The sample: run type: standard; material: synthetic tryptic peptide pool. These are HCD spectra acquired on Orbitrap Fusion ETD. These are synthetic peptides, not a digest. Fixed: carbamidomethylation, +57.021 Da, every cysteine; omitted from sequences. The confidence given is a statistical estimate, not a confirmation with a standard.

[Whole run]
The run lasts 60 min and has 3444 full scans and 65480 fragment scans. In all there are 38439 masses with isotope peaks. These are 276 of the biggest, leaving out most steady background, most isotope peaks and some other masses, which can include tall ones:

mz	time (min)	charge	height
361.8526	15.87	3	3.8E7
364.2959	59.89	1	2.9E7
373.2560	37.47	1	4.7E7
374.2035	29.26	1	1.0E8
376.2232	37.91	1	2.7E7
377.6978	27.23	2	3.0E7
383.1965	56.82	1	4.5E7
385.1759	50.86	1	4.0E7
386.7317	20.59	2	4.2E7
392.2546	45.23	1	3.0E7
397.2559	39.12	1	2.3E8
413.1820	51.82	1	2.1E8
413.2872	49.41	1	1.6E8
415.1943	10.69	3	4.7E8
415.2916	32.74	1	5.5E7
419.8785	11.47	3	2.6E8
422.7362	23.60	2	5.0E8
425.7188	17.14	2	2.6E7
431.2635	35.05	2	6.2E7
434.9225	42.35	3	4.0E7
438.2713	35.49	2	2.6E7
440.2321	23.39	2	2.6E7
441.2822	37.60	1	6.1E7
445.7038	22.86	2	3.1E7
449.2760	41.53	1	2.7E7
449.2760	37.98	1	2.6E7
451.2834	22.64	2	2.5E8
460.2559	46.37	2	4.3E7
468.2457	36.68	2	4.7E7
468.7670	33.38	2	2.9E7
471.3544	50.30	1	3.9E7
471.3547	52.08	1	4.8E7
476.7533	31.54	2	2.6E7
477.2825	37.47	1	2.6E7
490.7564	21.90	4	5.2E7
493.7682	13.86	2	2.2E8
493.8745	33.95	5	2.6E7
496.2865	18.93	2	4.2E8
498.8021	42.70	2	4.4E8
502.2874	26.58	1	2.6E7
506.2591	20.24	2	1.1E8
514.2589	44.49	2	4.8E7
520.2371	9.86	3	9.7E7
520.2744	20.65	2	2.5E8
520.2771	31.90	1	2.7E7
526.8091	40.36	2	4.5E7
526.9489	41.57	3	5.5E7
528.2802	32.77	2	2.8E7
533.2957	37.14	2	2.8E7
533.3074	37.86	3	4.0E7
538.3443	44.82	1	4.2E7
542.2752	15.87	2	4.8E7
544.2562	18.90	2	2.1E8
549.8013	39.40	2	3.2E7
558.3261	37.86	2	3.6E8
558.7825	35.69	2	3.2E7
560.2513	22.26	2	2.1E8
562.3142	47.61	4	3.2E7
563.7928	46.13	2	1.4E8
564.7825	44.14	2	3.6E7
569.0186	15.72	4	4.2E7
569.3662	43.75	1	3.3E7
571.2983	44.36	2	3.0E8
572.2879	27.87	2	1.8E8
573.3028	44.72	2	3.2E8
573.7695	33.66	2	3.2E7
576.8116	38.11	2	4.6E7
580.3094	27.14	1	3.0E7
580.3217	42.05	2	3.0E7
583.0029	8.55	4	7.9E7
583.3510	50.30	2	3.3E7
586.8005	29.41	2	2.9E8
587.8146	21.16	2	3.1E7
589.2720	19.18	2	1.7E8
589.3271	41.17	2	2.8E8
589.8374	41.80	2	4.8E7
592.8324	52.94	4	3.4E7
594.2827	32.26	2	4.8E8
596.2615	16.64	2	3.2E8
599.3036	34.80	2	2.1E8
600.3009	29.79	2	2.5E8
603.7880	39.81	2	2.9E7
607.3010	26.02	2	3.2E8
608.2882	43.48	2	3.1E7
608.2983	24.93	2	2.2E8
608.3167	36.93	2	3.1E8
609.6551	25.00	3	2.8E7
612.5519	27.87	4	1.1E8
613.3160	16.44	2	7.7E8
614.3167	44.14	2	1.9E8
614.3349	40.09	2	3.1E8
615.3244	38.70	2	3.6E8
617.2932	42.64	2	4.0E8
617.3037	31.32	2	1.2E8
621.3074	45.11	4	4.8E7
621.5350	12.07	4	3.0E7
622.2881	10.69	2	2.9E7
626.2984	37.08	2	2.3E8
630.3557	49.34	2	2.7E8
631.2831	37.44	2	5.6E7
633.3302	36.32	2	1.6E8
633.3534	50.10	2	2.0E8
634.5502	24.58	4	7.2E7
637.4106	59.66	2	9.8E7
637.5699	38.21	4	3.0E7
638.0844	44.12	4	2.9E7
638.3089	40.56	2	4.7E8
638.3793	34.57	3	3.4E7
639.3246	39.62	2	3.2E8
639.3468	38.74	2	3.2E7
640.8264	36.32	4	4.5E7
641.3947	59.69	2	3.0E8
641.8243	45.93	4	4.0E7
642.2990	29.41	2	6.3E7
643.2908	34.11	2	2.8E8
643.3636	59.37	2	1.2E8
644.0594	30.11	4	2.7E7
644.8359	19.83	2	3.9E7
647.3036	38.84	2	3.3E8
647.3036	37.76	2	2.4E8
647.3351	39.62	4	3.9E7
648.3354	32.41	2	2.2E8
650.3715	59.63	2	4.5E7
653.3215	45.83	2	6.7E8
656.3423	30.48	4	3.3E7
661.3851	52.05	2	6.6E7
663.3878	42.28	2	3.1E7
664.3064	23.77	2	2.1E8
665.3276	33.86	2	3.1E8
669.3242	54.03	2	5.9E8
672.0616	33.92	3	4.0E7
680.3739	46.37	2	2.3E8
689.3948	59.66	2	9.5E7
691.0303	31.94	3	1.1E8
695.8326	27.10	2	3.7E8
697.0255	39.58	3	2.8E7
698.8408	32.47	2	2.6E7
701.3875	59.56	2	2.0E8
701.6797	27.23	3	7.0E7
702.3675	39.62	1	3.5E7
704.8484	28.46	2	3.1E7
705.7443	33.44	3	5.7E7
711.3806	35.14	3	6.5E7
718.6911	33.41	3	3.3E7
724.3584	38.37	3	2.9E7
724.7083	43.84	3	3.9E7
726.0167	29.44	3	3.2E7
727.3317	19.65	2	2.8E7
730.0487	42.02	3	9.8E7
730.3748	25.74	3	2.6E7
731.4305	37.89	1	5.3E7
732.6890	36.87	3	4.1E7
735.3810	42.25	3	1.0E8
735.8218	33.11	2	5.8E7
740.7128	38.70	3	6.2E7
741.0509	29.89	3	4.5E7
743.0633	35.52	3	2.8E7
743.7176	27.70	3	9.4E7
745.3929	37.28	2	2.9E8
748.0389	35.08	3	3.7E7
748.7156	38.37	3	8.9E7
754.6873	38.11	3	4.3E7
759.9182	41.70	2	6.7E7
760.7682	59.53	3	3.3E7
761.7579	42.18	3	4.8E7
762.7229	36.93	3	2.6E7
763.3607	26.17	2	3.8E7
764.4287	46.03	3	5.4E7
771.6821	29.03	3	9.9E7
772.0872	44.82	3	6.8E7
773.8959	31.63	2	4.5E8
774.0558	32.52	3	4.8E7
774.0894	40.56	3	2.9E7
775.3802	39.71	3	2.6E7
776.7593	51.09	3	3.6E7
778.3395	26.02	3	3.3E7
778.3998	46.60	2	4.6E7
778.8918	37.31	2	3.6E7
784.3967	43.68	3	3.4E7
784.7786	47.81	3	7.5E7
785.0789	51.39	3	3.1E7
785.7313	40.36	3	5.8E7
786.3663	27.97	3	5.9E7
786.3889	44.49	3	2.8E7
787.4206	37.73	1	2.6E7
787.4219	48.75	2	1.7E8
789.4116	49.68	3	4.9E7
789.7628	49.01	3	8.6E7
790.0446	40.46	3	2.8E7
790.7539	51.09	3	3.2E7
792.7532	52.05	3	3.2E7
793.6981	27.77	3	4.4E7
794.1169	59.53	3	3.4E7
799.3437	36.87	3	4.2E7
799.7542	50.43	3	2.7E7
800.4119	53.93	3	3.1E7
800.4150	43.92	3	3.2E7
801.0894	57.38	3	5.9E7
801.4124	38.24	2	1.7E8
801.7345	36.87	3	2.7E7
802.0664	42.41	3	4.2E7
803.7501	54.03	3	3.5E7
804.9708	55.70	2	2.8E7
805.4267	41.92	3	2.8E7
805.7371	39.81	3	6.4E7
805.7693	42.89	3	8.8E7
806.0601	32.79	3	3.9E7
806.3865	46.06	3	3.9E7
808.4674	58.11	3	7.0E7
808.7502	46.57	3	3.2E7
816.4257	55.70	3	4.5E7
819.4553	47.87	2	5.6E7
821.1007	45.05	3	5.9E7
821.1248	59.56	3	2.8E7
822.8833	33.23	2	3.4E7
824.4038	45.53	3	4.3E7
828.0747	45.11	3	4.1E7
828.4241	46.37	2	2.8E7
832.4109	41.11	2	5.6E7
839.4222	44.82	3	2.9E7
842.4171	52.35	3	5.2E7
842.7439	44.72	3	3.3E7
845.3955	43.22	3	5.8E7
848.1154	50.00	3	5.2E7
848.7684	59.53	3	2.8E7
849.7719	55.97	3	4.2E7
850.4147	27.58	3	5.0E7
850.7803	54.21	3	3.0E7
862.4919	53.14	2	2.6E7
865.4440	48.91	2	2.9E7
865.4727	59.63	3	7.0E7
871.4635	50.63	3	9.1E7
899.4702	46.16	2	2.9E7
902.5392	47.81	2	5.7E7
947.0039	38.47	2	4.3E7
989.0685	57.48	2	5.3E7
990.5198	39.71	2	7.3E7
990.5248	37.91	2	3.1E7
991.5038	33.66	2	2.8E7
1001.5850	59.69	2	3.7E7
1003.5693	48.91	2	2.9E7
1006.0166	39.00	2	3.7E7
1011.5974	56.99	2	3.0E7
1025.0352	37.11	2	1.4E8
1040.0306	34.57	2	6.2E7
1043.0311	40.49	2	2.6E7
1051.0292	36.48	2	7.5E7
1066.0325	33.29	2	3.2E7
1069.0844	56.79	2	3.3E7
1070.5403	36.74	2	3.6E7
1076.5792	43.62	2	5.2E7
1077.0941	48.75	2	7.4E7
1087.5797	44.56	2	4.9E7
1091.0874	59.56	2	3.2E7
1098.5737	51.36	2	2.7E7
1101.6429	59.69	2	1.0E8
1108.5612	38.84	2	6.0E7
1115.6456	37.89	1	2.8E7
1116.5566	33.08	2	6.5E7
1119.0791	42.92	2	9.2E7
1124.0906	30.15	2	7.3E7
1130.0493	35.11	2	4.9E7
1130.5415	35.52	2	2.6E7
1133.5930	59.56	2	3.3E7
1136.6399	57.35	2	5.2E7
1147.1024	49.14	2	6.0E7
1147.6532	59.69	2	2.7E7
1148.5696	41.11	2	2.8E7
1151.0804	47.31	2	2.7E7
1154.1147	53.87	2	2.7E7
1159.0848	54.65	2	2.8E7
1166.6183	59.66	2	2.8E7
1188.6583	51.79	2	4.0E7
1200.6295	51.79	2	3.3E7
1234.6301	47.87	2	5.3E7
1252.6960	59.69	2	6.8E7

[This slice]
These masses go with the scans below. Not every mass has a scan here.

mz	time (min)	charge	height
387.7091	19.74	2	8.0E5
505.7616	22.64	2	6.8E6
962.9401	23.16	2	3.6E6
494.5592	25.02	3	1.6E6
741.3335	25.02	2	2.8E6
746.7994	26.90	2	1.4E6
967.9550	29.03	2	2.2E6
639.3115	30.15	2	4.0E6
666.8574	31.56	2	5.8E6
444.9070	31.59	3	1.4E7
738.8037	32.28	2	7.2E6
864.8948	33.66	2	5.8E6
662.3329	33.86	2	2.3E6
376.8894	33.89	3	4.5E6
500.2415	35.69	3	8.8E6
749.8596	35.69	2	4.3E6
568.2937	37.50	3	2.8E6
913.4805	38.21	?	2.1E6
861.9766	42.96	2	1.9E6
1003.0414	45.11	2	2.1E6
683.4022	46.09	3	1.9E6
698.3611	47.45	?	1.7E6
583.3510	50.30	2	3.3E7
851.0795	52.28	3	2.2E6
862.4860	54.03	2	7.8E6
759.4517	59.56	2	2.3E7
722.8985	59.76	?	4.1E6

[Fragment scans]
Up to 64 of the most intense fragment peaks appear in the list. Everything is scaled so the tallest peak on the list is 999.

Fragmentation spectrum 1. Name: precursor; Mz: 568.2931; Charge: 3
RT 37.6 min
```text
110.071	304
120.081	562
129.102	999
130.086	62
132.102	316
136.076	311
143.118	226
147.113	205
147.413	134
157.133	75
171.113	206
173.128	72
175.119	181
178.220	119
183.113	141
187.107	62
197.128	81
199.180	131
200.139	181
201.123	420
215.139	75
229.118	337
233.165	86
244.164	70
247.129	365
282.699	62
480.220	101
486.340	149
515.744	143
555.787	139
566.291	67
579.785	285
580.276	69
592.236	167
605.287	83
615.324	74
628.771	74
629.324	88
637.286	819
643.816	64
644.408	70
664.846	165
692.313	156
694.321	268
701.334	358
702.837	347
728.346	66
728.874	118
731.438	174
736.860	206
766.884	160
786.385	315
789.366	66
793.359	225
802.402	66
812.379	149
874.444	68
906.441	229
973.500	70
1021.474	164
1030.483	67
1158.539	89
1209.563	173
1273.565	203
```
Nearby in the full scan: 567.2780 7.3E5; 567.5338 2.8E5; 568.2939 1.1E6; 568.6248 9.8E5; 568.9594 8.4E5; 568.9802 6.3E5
Fragment matches:
- 110.071: immonium H
- 120.081: immonium F
- 132.102: y1
- 143.118: a2
- 171.113: b2
- 229.118: y2-H2O
- 247.129: y2
- 555.787: b10++
- 629.324: b11++
- 664.846: b12++
- 694.321: y12-NH3++
- 702.837: y12++
- 728.874: b13++
- 766.884: y13++
- 786.385: b14++
- 802.402: y14++
Assignment: VAKPPVM[Oxidation]SFHFAQDL - 99%

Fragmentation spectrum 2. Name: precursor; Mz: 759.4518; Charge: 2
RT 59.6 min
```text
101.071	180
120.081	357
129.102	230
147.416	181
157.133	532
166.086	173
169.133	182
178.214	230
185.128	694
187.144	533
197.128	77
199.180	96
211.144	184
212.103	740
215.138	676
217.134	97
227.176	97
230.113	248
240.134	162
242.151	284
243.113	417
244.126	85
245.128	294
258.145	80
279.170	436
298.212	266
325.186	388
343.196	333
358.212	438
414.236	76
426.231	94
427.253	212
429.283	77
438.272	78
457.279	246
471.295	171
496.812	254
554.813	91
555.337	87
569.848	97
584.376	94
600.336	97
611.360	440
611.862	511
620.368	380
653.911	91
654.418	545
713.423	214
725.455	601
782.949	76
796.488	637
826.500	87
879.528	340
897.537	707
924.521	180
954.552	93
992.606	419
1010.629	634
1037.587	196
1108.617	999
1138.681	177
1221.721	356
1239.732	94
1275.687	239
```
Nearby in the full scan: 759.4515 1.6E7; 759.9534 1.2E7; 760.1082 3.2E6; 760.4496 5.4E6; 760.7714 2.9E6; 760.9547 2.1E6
Fragment matches:
- 101.071: immonium Q
- 120.081: immonium F
- 157.133: a2
- 166.086: y1
- 185.128: b2
- 187.144: int TL-CO
- 197.128: int TL-H2O
- 199.180: int LL-CO
- 212.103: int QT-H2O
- 215.138: int TL
- 227.176: int LL
- 230.113: int QT
- 240.134: int EK-H2O
- 242.151: int LQ
- 244.126: int AAT
- 258.145: int EK
- 279.170: y2
- 298.212: b3
- 325.186: int TLQ-H2O
- 343.196: int TLQ
- 414.236: int ATLQ
- 427.253: b4
- 496.812: b10-H2O++
- 569.848: b11++
- 611.360: b12-H2O++
- 611.862: b12-NH3++
- 620.368: b12++
- 654.418: b6
- 725.455: b7
- 796.488: b8
- 879.528: b9-H2O
- 897.537: b9
- 992.606: b10-H2O
- 1010.629: b10
- 1138.681: b11
- 1221.721: b12-H2O
- 1239.732: b12
Assignment: ALLEKVAATLQTLF - 99%

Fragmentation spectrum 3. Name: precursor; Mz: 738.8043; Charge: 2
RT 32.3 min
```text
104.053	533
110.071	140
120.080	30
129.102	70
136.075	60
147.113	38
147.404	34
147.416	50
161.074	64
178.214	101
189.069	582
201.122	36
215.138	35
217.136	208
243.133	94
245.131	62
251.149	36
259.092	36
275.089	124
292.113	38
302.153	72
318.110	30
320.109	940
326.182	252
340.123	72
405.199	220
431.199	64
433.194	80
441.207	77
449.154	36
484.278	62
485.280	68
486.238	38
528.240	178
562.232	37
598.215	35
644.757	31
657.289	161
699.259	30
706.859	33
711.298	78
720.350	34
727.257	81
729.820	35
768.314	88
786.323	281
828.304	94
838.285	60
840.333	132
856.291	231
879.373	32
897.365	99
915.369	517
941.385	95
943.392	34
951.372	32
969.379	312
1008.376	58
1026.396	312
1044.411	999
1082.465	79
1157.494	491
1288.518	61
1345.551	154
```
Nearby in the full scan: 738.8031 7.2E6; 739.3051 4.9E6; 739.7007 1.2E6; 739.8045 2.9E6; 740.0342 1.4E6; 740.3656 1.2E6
Fragment matches:
- 104.053: immonium M
- 110.071: immonium H
- 161.074: a2
- 189.069: b2
- 215.138: int IE-CO
- 217.136: int MI-CO
- 243.133: int IE
- 245.131: int MI
- 251.149: int HL
- 259.092: int EE
- 292.113: a3
- 302.153: int GMI
- 320.109: b3
- 326.182: y3
- 340.123: int SDH
- 405.199: a4
- 431.199: int GMIE
- 433.194: b4
- 441.207: y4
- 528.240: y5
- 562.232: b5
- 657.289: y6
- 768.314: y7-H2O
- 786.323: y7
- 897.365: y8-H2O
- 915.369: y8
- 1026.396: y9-H2O
- 1044.411: y9
- 1157.494: y10
- 1345.551: y12
Assignment: MGMIEEEESDHLG - 99%

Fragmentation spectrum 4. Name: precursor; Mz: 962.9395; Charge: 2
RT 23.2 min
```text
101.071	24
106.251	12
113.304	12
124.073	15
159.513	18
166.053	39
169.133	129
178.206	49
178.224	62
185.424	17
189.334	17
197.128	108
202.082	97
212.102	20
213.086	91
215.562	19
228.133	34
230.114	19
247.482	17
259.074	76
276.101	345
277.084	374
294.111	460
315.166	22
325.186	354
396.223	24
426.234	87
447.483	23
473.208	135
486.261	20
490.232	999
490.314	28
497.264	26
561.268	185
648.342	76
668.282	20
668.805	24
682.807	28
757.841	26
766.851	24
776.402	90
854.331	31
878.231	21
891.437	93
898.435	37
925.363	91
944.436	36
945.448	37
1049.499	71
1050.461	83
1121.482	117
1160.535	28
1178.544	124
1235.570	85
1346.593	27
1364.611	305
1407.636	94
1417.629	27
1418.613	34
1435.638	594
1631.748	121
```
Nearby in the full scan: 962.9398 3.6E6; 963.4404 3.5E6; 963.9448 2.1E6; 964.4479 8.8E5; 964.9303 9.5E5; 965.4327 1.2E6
Fragment matches:
- 101.071: immonium Q
- 166.053: y1
- 169.133: int PV-CO
- 197.128: int PV
- 202.082: b2
- 228.133: int NL
- 230.114: y2-CH4SO
- 276.101: y2-H2O
- 277.084: y2-NH3
- 294.111: y2
- 315.166: b3
- 325.186: int NLP
- 396.223: int APVQ
- 426.234: y4-CH4SO
- 473.208: y4-NH3
- 490.232: y4
- 497.264: y5-CH4SO
- 561.268: y5
- 648.342: b6
- 682.807: b13++
- 757.841: b15-H2O++
- 766.851: b15++
- 776.402: b7
- 891.437: b8
- 945.448: b9-NH3
- 1049.499: b10
- 1160.535: b11-H2O
- 1178.544: b11
- 1235.570: b12
- 1346.593: b13-H2O
- 1364.611: b13
- 1407.636: a14
- 1417.629: b14-H2O
- 1418.613: b14-NH3
- 1435.638: b14
- 1631.748: b16
Assignment: SNLPVHQDASEGEAPVQM[Oxidation] - 99%

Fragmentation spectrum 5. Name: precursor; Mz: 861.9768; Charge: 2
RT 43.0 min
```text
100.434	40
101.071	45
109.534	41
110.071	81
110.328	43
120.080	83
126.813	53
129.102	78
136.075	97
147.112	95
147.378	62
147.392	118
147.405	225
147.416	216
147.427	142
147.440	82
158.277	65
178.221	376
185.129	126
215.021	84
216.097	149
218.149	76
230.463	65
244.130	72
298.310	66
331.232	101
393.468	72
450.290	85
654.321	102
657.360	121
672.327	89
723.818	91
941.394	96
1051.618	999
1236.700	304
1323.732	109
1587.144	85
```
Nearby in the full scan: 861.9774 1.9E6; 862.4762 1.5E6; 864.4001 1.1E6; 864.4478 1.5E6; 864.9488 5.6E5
Fragment matches:
- 101.071: immonium Q
- 129.102: y1-H2O
- 136.075: immonium Y
- 147.112: y1
- 185.129: b2
- 216.097: int SQ
- 218.149: y2
- 331.232: y3
- 654.321: b7-H2O
- 657.360: y5
- 672.327: b7
- 1051.618: y9
- 1236.700: y11
- 1323.732: y12
Assignment: LASQSGQPLAIYYLAK - 99%

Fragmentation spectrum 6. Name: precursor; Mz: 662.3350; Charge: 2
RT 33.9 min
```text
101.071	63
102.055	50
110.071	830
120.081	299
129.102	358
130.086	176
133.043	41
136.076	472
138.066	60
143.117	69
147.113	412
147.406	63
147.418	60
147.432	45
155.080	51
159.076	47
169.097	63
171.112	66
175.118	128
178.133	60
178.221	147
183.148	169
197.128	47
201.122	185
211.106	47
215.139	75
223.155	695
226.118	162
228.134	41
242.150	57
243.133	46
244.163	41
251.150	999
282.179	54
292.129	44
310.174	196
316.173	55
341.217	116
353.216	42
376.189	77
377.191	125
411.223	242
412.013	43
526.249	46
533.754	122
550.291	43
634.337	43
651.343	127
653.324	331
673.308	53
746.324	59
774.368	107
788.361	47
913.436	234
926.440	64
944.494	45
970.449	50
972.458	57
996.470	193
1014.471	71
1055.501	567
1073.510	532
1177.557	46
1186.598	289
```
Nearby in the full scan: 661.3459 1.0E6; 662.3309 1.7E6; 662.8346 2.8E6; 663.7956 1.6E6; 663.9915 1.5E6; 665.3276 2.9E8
Fragment matches:
- 110.071: immonium H
- 120.081: immonium F
- 129.102: y1-H2O
- 130.086: y1-NH3
- 133.043: immonium C(cam)
- 136.076: immonium Y
- 147.113: y1
- 223.155: a2
- 251.150: b2
- 634.337: y5-NH3
- 651.343: y5
- 653.324: precursor-H2O++
- 673.308: b5
- 1073.510: y8
- 1177.557: b9
- 1186.598: y9
Assignment: HLCYVLM[Oxidation]PFK - 65%

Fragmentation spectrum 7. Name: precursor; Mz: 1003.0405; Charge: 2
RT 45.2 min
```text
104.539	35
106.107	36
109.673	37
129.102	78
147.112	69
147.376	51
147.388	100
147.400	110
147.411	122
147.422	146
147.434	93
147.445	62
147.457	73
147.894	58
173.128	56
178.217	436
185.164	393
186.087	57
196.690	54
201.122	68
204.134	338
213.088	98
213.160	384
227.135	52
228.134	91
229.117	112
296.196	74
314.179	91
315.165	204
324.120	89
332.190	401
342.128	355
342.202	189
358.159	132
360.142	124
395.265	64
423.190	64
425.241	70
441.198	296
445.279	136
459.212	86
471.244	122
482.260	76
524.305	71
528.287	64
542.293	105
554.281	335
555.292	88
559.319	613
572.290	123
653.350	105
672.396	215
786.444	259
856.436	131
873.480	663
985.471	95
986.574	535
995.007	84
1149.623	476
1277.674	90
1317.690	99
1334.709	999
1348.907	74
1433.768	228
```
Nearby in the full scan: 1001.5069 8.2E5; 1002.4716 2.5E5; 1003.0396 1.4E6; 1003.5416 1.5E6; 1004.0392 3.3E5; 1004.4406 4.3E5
Fragment matches:
- 129.102: y1-H2O
- 147.112: y1
- 173.128: int TV-CO
- 185.164: a2
- 186.087: int GQ
- 201.122: int TV
- 204.134: y2
- 213.160: b2
- 228.134: int NI
- 229.117: int VE
- 314.179: y3-H2O
- 315.165: y3-NH3
- 332.190: y3
- 342.128: int EET-H2O
- 342.202: b3
- 358.159: int VEE
- 360.142: int EET
- 445.279: y4
- 459.212: int VEET
- 471.244: b4
- 542.293: y5-NH3
- 554.281: b5-H2O
- 555.292: b5-H2O iso1
- 559.319: y5
- 572.290: b5
- 653.350: b6-H2O
- 672.396: y6
- 786.444: y7
- 856.436: b8
- 873.480: y8
- 986.574: y9
- 1149.623: y10
- 1277.674: y11
- 1317.690: y12-NH3
- 1334.709: y12
- 1433.768: y13
Assignment: IVEETVGQYLSNINLQGK - 90%

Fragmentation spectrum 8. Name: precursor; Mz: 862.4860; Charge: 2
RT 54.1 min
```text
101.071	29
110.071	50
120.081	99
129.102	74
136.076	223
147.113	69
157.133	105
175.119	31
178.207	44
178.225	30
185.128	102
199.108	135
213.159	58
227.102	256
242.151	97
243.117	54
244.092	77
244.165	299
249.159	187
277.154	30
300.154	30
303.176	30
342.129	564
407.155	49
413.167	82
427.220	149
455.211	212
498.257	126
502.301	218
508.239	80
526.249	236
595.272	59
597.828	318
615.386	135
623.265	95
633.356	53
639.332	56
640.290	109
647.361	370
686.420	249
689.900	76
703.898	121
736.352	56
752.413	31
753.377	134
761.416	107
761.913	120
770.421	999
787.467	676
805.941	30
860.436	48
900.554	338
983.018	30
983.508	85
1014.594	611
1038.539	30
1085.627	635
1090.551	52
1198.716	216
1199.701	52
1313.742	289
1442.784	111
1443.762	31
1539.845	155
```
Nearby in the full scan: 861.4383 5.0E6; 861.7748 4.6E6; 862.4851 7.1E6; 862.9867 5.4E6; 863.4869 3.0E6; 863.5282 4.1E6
Fragment matches:
- 157.133: a2
- 185.128: b2
- 199.108: int PE-CO
- 213.159: int VL
- 227.102: int PE
- 300.154: int DLA
- 342.129: int PED
- 413.167: int APED
- 455.211: int PEDL
- 498.257: a5
- 502.301: y4
- 508.239: b5-H2O
- 526.249: b5
- 615.386: y5
- 639.332: b6
- 640.290: int PEDLAN
- 686.420: y6
- 761.416: y14-H2O++
- 761.913: y14-NH3++
- 770.421: y14++
- 787.467: y7
- 805.941: y15++
- 900.554: y8
- 1014.594: y9
- 1038.539: b10
- 1085.627: y10
- 1198.716: y11
- 1199.701: y11 iso1
- 1313.742: y12
- 1442.784: y13
- 1539.845: y14
Assignment: LAPEDLANLTALRVLD - 99%

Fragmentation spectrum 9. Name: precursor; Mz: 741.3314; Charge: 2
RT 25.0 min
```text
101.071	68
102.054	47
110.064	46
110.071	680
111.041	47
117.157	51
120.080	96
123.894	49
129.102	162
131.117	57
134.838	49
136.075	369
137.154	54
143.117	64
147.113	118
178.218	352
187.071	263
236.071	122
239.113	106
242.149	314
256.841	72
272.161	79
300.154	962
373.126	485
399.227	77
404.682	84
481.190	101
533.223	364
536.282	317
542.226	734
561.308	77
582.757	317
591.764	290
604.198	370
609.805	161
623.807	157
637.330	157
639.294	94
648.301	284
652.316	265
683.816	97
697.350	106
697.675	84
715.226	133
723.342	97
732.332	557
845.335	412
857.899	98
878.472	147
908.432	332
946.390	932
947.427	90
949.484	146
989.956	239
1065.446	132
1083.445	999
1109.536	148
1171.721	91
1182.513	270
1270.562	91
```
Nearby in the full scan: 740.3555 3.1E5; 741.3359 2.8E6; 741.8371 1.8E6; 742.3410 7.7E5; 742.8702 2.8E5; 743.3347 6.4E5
Fragment matches:
- 101.071: immonium Q
- 110.071: immonium H
- 187.071: b2
- 236.071: y2
- 239.113: int HT
- 242.149: int LQ
- 272.161: a3
- 300.154: b3
- 373.126: y3
- 399.227: b4
- 533.223: y9-H2O++
- 536.282: b5
- 542.226: y9++
- 582.757: y10-H2O++
- 591.764: y10++
- 604.198: y5
- 623.807: b11++
- 637.330: b6
- 639.294: y11-H2O++
- 648.301: y11++
- 652.316: b12++
- 683.816: y12++
- 715.226: y6-NH3
- 732.332: precursor-H2O++
- 845.335: y7
- 878.472: b8
- 946.390: y8
- 1065.446: y9-H2O
- 1083.445: y9
- 1109.536: b10
- 1182.513: y10
Assignment: DAIVHTLQACHGC - 90%

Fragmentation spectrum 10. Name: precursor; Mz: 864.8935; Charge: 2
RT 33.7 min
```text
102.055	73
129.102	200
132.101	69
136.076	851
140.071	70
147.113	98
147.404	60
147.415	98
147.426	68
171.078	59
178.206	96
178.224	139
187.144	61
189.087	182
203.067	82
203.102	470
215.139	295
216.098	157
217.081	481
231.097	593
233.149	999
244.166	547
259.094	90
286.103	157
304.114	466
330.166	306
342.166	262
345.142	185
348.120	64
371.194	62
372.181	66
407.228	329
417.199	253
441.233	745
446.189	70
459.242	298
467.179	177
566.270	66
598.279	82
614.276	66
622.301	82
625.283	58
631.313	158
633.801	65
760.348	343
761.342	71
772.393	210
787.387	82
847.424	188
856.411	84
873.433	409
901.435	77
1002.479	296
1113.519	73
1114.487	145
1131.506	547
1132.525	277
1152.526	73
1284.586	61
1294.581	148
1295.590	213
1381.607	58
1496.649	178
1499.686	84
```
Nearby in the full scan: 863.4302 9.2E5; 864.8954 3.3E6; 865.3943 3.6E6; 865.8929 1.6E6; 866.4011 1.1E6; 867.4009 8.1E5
Fragment matches:
- 102.055: immonium E
- 132.101: y1
- 136.076: immonium Y
- 189.087: int DT-CO
- 203.067: int SD
- 203.102: a2
- 215.139: y2-H2O
- 216.098: int NT
- 217.081: int DT
- 231.097: b2
- 233.149: y2
- 259.094: int EE
- 286.103: int SDT-H2O
- 304.114: int SDT
- 330.166: y3-H2O
- 345.142: b3
- 372.181: int EIE
- 417.199: y4-H2O
- 446.189: b4
- 467.179: int YSDT
- 566.270: b10++
- 598.279: y5
- 614.276: b6-NH3
- 631.313: b6
- 633.801: y11-NH3++
- 760.348: b7
- 761.342: b7 iso1
- 873.433: b8
- 1002.479: b9
- 1113.519: b10-H2O
- 1114.487: b10-NH3
- 1131.506: b10
- 1132.525: b10 iso1
- 1294.581: b11
- 1295.590: b11 iso1
- 1381.607: b12
- 1496.649: b13
Assignment: TENTGKEIEEYSDTL - 99%

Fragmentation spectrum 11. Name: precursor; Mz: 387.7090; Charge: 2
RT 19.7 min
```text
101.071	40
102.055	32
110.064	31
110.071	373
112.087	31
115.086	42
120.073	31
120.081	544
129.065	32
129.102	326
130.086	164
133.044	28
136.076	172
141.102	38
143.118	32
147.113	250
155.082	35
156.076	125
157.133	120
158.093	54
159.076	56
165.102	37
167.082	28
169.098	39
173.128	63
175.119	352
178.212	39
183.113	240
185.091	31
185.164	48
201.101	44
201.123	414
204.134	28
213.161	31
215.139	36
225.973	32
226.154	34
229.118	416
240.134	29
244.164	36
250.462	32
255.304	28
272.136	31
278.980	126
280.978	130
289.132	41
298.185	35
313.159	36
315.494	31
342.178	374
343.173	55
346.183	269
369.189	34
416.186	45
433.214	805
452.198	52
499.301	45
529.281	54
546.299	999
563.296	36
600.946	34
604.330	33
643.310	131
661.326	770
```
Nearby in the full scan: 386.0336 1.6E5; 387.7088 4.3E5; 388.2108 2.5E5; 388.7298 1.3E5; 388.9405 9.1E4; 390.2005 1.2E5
Fragment matches:
- 112.087: immonium R-NH3
- 158.093: y1-NH3
- 175.119: y1
- 201.123: a2
- 229.118: b2
- 272.136: y2-NH3
- 346.183: y3
- 416.186: y4-NH3
- 433.214: y4
- 546.299: y5
- 643.310: y6-H2O
- 661.326: y6
Assignment: LDLSGNR - 99%

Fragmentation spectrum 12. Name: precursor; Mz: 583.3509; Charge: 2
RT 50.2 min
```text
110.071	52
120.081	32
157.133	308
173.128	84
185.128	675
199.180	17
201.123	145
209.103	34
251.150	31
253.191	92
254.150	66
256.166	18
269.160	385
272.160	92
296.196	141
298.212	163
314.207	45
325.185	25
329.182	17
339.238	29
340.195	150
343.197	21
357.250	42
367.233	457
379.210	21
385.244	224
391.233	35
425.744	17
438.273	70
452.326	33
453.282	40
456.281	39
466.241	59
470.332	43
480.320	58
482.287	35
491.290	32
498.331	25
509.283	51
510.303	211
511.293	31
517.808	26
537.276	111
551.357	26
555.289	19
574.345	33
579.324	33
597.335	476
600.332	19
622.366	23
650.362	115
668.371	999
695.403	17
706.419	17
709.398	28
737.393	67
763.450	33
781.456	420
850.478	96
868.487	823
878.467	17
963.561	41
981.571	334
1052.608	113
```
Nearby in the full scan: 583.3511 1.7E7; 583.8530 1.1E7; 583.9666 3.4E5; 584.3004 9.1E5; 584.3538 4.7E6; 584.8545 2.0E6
Fragment matches:
- 110.071: immonium H
- 157.133: a2
- 173.128: int LS-CO
- 185.128: b2
- 201.123: int LS
- 209.103: int AH
- 251.150: y2-H2O
- 254.150: int ALS-H2O
- 269.160: y2
- 272.160: int ALS
- 296.196: int LSI-H2O
- 298.212: b3
- 314.207: int LSI
- 329.182: int IASG
- 340.195: y3
- 357.250: a4
- 367.233: b4-H2O
- 379.210: int GLAH
- 385.244: b4
- 391.233: y8++
- 425.744: y9-H2O++
- 453.282: y4
- 470.332: a5
- 480.320: b5-H2O
- 482.287: y10-H2O++
- 491.290: y10++
- 498.331: b5
- 510.303: y5
- 551.357: b6-H2O
- 574.345: precursor-H2O++
- 579.324: y6-H2O
- 597.335: y6
- 650.362: y7-H2O
- 668.371: y7
- 695.403: b8-H2O
- 763.450: y8-H2O
- 781.456: y8
- 850.478: y9-H2O
- 868.487: y9
- 963.561: y10-H2O
- 981.571: y10
- 1052.608: y11
Assignment: LALSIASGLAHL - 99%

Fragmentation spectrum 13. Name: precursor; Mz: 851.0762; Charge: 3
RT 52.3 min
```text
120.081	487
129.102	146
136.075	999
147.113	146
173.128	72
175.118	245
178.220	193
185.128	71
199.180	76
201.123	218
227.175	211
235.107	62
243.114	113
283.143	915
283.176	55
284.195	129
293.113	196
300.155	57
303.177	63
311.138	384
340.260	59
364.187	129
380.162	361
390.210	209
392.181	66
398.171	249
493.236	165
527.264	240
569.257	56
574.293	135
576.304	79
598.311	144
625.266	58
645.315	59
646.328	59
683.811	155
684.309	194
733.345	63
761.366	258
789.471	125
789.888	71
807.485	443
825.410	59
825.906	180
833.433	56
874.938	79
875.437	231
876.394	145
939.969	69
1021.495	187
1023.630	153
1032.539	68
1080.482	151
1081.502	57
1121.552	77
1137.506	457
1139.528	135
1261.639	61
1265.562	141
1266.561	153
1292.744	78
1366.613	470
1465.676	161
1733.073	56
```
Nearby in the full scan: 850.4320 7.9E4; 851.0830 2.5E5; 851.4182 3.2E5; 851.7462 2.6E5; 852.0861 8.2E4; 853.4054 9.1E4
Fragment matches:
- 120.081: immonium F
- 136.075: immonium Y
- 173.128: int SL-CO
- 175.118: y1
- 185.128: int AL
- 201.123: int SL
- 235.107: int FS
- 283.143: a2
- 284.195: int VAL
- 293.113: int YE
- 300.155: int EVA
- 303.177: y2
- 311.138: b2
- 364.187: int SLY
- 380.162: b3-H2O
- 390.210: y3
- 392.181: int YEV
- 398.171: b3
- 493.236: int SLYE
- 527.264: y4
- 569.257: y10++
- 598.311: y5
- 683.811: y12++
- 684.309: y12++ iso1
- 733.345: y13++
- 761.366: y6
- 789.888: y14++
- 825.410: y15++
- 874.938: y16++
- 876.394: y7
- 1080.482: y9
- 1081.502: b19++
- 1137.506: y10
- 1265.562: y11
- 1266.561: y11 iso1
- 1366.613: y12
- 1465.676: y13
Assignment: YFSLYEVALVTQGGFDYAHSQR - 90%

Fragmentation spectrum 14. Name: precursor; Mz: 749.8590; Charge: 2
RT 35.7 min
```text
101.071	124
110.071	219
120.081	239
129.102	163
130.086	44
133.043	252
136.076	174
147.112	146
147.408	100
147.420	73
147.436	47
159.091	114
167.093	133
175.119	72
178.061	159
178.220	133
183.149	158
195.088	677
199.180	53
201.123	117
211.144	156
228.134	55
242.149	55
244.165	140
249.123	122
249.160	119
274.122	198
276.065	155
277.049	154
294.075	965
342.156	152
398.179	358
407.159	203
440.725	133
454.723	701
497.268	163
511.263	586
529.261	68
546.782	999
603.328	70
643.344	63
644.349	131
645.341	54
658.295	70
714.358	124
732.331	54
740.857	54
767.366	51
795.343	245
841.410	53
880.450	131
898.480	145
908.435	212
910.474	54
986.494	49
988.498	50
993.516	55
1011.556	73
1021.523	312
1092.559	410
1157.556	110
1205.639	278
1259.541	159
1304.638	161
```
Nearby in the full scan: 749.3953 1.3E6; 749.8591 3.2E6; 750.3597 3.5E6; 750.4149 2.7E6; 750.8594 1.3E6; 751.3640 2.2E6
Fragment matches:
- 110.071: immonium H
- 120.081: immonium F
- 133.043: immonium C(cam)
- 167.093: a2
- 195.088: b2
- 274.122: int LC
- 276.065: y2-H2O
- 294.075: y2
- 342.156: b3
- 398.179: b7++
- 407.159: y3
- 454.723: b8++
- 511.263: b9++
- 546.782: b10++
- 603.328: b11++
- 658.295: b6
- 740.857: precursor-H2O++
- 880.450: a8
- 908.435: b8
- 993.516: a9
- 1021.523: b9
- 1092.559: b10
- 1157.556: y10
- 1205.639: b11
- 1304.638: y11
Assignment: GHFNTTHLLALCD - 99%

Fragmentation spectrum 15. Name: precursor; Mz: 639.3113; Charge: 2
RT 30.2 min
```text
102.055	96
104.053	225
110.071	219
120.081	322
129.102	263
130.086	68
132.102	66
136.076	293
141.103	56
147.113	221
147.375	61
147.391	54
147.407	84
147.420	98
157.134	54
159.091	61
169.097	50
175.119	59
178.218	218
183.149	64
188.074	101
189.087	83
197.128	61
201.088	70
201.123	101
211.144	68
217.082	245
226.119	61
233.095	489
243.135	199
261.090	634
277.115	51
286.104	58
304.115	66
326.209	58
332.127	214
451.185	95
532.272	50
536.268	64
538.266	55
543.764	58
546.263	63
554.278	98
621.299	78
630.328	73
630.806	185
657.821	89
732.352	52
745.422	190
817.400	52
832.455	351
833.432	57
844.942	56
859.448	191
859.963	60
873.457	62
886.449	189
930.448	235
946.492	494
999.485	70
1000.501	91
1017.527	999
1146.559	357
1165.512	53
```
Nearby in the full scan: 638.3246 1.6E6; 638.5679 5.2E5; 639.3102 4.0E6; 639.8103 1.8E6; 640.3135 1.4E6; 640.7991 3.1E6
Fragment matches:
- 102.055: immonium E
- 104.053: immonium M
- 132.102: y1
- 189.087: int SE-CO
- 201.088: int EA
- 217.082: int SE
- 233.095: a2
- 243.135: y2-H2O
- 261.090: b2
- 332.127: b3
- 630.806: precursor-NH3++
- 745.422: y7
- 832.455: y8
- 930.448: b9
- 946.492: y9
- 999.485: b10-H2O
- 1000.501: y10-NH3
- 1017.527: y10
Assignment: MEANSGRLASEL - 99%

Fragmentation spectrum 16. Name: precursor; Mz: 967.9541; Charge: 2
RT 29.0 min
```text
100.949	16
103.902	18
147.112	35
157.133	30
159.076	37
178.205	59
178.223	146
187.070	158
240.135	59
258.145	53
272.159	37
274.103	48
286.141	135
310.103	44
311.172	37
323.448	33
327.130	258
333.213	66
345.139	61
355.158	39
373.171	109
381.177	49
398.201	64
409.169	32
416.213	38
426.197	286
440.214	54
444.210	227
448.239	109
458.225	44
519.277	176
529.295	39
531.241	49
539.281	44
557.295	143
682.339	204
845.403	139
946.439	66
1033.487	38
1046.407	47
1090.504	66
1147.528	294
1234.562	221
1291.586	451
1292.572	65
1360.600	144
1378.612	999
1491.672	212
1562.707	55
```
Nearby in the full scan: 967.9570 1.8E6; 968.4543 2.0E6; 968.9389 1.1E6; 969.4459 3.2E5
Fragment matches:
- 147.112: y1
- 159.076: int SA
- 187.070: int AD
- 240.135: int VSA-H2O
- 258.145: int VSA
- 272.159: int SAI
- 274.103: int ADS
- 327.130: int YY
- 333.213: y3
- 373.171: int ADSV
- 409.169: int GSTY
- 426.197: b4-H2O
- 444.210: b4
- 448.239: y4
- 519.277: y5
- 539.281: b5-H2O
- 557.295: b5
- 682.339: y6
- 845.403: b9
- 946.439: y8
- 1033.487: y9
- 1090.504: b12
- 1147.528: y11
- 1234.562: y12
- 1291.586: y13
- 1292.572: y13 iso1
- 1360.600: y14-H2O
- 1378.612: y14
- 1491.672: y15
- 1562.707: y16
Assignment: WVSAISGSGGSTYYADSVK - 90%

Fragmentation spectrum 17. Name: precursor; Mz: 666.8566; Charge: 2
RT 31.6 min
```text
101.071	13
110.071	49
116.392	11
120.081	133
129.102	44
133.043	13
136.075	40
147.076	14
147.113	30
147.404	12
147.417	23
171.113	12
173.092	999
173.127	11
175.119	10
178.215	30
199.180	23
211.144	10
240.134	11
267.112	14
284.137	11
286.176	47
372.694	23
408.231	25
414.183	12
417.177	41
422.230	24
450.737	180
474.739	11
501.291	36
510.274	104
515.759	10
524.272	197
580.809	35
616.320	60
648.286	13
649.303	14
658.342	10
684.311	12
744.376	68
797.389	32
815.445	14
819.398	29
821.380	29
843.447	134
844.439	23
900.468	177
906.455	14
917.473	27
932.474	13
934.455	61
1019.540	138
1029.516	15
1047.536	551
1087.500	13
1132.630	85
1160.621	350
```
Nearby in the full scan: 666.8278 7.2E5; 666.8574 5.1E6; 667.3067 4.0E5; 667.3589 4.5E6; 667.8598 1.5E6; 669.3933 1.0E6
Fragment matches:
- 101.071: immonium Q
- 110.071: immonium H
- 120.081: immonium F
- 173.092: y2
- 199.180: a2
- 211.144: int IP
- 286.176: y3
- 372.694: b6++
- 422.230: b7++
- 450.737: b8++
- 501.291: b4
- 515.759: b9-NH3++
- 524.272: b9++
- 580.809: b10++
- 616.320: b5
- 658.342: precursor-NH3++
- 744.376: b6
- 815.445: a7
- 843.447: b7
- 844.439: b7 iso1
- 900.468: b8
- 1019.540: a9
- 1029.516: b9-H2O
- 1047.536: b9
- 1132.630: a10
- 1160.621: b10
Assignment: LIHHDQVGFIPG - 99%

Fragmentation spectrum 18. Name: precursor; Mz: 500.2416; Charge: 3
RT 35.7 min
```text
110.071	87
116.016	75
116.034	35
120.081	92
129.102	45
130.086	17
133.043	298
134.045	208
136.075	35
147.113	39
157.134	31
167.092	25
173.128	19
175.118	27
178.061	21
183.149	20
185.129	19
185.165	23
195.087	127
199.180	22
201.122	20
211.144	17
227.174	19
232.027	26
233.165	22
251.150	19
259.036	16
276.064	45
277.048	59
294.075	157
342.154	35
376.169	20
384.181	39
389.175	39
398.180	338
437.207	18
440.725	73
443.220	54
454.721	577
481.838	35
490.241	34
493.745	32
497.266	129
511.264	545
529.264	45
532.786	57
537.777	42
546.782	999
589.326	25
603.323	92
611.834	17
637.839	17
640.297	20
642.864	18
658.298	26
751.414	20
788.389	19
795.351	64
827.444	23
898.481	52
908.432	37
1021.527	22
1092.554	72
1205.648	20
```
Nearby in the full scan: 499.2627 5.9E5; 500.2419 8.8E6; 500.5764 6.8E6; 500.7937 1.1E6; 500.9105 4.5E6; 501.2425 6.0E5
The same neutral mass as scan 14, in a different charge state and at about the same time. The peaks in common include scan 14's b8++, b9, b9++, b10, b10++, b11, b11++ and y2.
Fragment matches:
- 110.071: immonium H
- 116.034: y1-H2O
- 120.081: immonium F
- 133.043: immonium C(cam)
- 134.045: y1
- 157.134: int LA-CO
- 167.092: a2
- 185.129: int LA
- 195.087: b2
- 199.180: int LL-CO
- 227.174: int LL
- 251.150: int HL
- 276.064: y2-H2O
- 294.075: y2
- 342.154: b3
- 389.175: b7-H2O++
- 398.180: b7++
- 454.721: b8++
- 511.264: b9++
- 537.777: b10-H2O++
- 546.782: b10++
- 603.323: b11++
- 658.298: b6
- 795.351: b7
- 908.432: b8
- 1021.527: b9
- 1092.554: b10
- 1205.648: b11
Assignment: GHFNTTHLLALCD - 99%

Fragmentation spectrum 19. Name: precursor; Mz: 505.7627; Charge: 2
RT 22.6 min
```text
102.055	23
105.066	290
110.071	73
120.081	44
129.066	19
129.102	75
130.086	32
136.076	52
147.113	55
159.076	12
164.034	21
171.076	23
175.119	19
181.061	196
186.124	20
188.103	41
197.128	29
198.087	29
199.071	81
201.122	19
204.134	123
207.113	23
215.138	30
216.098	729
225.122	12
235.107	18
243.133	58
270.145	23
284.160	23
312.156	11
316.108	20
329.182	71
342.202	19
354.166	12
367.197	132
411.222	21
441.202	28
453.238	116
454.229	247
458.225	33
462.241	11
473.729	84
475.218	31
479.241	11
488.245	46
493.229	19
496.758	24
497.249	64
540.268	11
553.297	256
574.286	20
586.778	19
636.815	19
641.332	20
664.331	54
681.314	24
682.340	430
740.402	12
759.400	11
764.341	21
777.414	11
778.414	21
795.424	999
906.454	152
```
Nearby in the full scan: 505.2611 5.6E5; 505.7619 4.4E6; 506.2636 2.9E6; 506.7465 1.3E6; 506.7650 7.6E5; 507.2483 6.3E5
Fragment matches:
- 102.055: immonium E
- 129.102: y1-H2O
- 130.086: y1-NH3
- 136.076: immonium Y
- 147.113: y1
- 186.124: y2-H2O
- 188.103: a2
- 198.087: b2-H2O
- 199.071: b2-NH3
- 204.134: y2
- 215.138: int LE-CO
- 216.098: b2
- 225.122: int LE-H2O
- 243.133: int LE
- 312.156: b3-NH3
- 329.182: b3
- 342.202: int LEV
- 367.197: y3
- 441.202: b4-NH3
- 453.238: y8-H2O++
- 454.229: y4
- 458.225: b4
- 462.241: y8++
- 496.758: precursor-H2O++
- 497.249: precursor-NH3++
- 540.268: b5-NH3
- 553.297: y5
- 664.331: y6-H2O
- 682.340: y6
- 777.414: y7-H2O
- 795.424: y7
- 906.454: y8-NH3
Assignment: SQLEVSYGK - 99%

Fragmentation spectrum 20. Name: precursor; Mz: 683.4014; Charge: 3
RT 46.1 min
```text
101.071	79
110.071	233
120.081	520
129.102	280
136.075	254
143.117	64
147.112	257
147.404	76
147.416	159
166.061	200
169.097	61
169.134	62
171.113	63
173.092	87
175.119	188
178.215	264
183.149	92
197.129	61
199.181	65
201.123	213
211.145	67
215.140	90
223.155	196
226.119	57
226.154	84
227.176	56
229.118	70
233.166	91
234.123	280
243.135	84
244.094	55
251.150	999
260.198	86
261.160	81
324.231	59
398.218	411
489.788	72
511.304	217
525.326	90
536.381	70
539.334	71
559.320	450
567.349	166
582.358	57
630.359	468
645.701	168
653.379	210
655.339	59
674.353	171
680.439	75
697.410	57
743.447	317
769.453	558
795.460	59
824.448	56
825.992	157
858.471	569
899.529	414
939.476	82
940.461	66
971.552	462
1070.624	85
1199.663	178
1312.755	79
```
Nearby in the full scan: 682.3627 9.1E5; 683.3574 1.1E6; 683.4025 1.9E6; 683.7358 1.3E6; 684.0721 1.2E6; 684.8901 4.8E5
Fragment matches:
- 101.071: immonium Q
- 110.071: immonium H
- 120.081: immonium F
- 129.102: y1-H2O
- 147.112: y1
- 183.149: int LP-CO
- 201.123: int EV-CO
- 211.145: int LP
- 223.155: a2
- 226.154: int PK
- 229.118: int EV
- 233.166: int FL-CO
- 243.135: y4-NH3++
- 251.150: b2
- 260.198: y2
- 261.160: int FL
- 398.218: b3
- 489.788: b8++
- 511.304: b4
- 539.334: b9++
- 559.320: y5
- 567.349: int PKLEV
- 630.359: y6
- 645.701: y17+++
- 653.379: b11++
- 680.439: int PKLEVL
- 743.447: y7
- 769.453: y14++
- 825.992: y15++
- 858.471: y8
- 899.529: y16++
- 971.552: y9
- 1070.624: y10
- 1199.663: y11
- 1312.755: y12
Assignment: LHFLPKLEVLDLAGNQLK - 99%

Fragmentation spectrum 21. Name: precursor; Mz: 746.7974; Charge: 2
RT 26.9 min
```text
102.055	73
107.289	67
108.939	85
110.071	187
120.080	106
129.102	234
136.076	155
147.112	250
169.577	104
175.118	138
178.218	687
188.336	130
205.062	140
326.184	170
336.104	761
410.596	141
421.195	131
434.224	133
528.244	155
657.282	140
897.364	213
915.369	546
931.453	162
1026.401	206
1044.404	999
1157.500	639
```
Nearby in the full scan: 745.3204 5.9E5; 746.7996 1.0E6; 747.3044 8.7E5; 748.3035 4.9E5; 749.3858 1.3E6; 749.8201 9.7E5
Against scan 3, the neutral mass is about 15.99 Da heavier. Recurring here: that scan's y3, y5, y6, y8, y9 and y10. Shifted by that mass: scan 3's b3 to 336.104.
Fragment matches:
- 102.055: immonium E
- 110.071: immonium H
- 205.062: b2
- 326.184: y3
- 336.104: b3
- 528.244: y5
- 657.282: y6
- 897.364: y8-H2O
- 915.369: y8
- 1026.401: y9-H2O
- 1044.404: y9
- 1157.500: y10
Assignment: M[Oxidation]GMIEEEESDHLG - 90%; MGM[Oxidation]IEEEESDHLG - 5%

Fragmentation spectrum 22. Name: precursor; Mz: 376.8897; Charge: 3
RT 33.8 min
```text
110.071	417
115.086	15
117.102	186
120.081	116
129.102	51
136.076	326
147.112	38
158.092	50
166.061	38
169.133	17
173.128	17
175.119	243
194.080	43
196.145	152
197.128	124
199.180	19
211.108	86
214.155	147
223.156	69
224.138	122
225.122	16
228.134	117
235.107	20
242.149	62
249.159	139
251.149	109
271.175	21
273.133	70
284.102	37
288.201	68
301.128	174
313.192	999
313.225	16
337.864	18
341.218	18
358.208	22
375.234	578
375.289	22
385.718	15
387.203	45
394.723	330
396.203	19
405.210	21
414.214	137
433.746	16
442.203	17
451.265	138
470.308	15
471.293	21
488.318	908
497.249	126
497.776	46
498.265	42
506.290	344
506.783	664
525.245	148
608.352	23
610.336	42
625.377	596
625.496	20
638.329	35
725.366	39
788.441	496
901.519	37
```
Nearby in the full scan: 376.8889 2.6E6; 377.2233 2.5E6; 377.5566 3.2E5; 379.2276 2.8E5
Fragment matches:
- 110.071: immonium H
- 136.076: immonium Y
- 158.092: y1-NH3
- 175.119: y1
- 211.108: b2-NH3
- 214.155: int QL-CO
- 223.156: int HL-CO
- 228.134: b2
- 242.149: int QL
- 251.149: int HL
- 271.175: y2-NH3
- 273.133: int YH-CO
- 288.201: y2
- 301.128: int YH
- 313.192: y5++
- 313.225: a3
- 341.218: b3
- 358.208: y3-NH3
- 375.234: y3
- 385.718: y6-H2O++
- 394.723: y6++
- 405.210: int QLY
- 414.214: int LYH
- 451.265: y7++
- 470.308: y4-H2O
- 471.293: y4-NH3
- 488.318: y4
- 506.290: y8-H2O++
- 506.783: y8-NH3++
- 608.352: y5-NH3
- 625.377: y5
- 788.441: y6
- 901.519: y7
Assignment: VQLYHLSLR - 99%

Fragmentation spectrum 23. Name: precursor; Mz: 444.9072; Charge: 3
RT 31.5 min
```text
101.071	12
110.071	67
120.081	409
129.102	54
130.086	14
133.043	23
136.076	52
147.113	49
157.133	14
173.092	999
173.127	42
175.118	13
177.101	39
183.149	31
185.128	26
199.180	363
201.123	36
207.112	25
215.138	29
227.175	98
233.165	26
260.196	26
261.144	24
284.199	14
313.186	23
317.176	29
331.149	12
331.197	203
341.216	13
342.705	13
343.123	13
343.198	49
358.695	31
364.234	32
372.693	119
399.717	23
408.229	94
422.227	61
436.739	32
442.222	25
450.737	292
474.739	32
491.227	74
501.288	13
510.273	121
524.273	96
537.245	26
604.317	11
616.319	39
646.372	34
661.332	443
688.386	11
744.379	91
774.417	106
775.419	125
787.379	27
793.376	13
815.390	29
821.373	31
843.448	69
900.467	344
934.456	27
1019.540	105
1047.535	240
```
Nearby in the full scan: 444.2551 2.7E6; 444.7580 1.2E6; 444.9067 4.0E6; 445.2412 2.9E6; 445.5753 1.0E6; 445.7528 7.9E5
The same neutral mass as scan 17, at another charge and at about the same time. The peaks in common include scan 17's b6++, b7, b7++, b8, b8++, b9, b9++ and y2.
Fragment matches:
- 101.071: immonium Q
- 110.071: immonium H
- 120.081: immonium F
- 173.092: y2
- 199.180: a2
- 227.175: b2
- 364.234: b3
- 372.693: b6++
- 422.227: b7++
- 442.222: b8-NH3++
- 450.737: b8++
- 501.288: b4
- 524.273: b9++
- 616.319: b5
- 744.379: b6
- 815.390: y8-NH3
- 843.448: b7
- 900.467: b8
- 1019.540: a9
- 1047.535: b9
Assignment: LIHHDQVGFIPG - 99%

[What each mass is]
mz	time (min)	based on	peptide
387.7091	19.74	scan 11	LDLSGNR
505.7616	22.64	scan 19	SQLEVSYGK
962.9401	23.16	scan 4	SNLPVHQDASEGEAPVQM[Oxidation]
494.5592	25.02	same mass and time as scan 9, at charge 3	DAIVHTLQACHGC
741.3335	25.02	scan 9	DAIVHTLQACHGC
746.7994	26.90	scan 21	M[Oxidation]GMIEEEESDHLG (site uncertain)
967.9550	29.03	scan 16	WVSAISGSGGSTYYADSVK
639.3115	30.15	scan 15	MEANSGRLASEL
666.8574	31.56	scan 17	LIHHDQVGFIPG
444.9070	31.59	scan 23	LIHHDQVGFIPG
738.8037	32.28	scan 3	MGMIEEEESDHLG
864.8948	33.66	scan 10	TENTGKEIEEYSDTL
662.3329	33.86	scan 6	HLCYVLM[Oxidation]PFK (uncertain)
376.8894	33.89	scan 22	VQLYHLSLR
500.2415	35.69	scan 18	GHFNTTHLLALCD
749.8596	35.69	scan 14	GHFNTTHLLALCD
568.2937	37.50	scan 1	VAKPPVM[Oxidation]SFHFAQDL
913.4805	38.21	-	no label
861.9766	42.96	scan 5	LASQSGQPLAIYYLAK
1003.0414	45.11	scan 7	IVEETVGQYLSNINLQGK
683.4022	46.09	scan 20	LHFLPKLEVLDLAGNQLK
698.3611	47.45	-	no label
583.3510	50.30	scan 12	LALSIASGLAHL
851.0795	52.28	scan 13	YFSLYEVALVTQGGFDYAHSQR
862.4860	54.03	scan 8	LAPEDLANLTALRVLD
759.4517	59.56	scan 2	ALLEKVAATLQTLF
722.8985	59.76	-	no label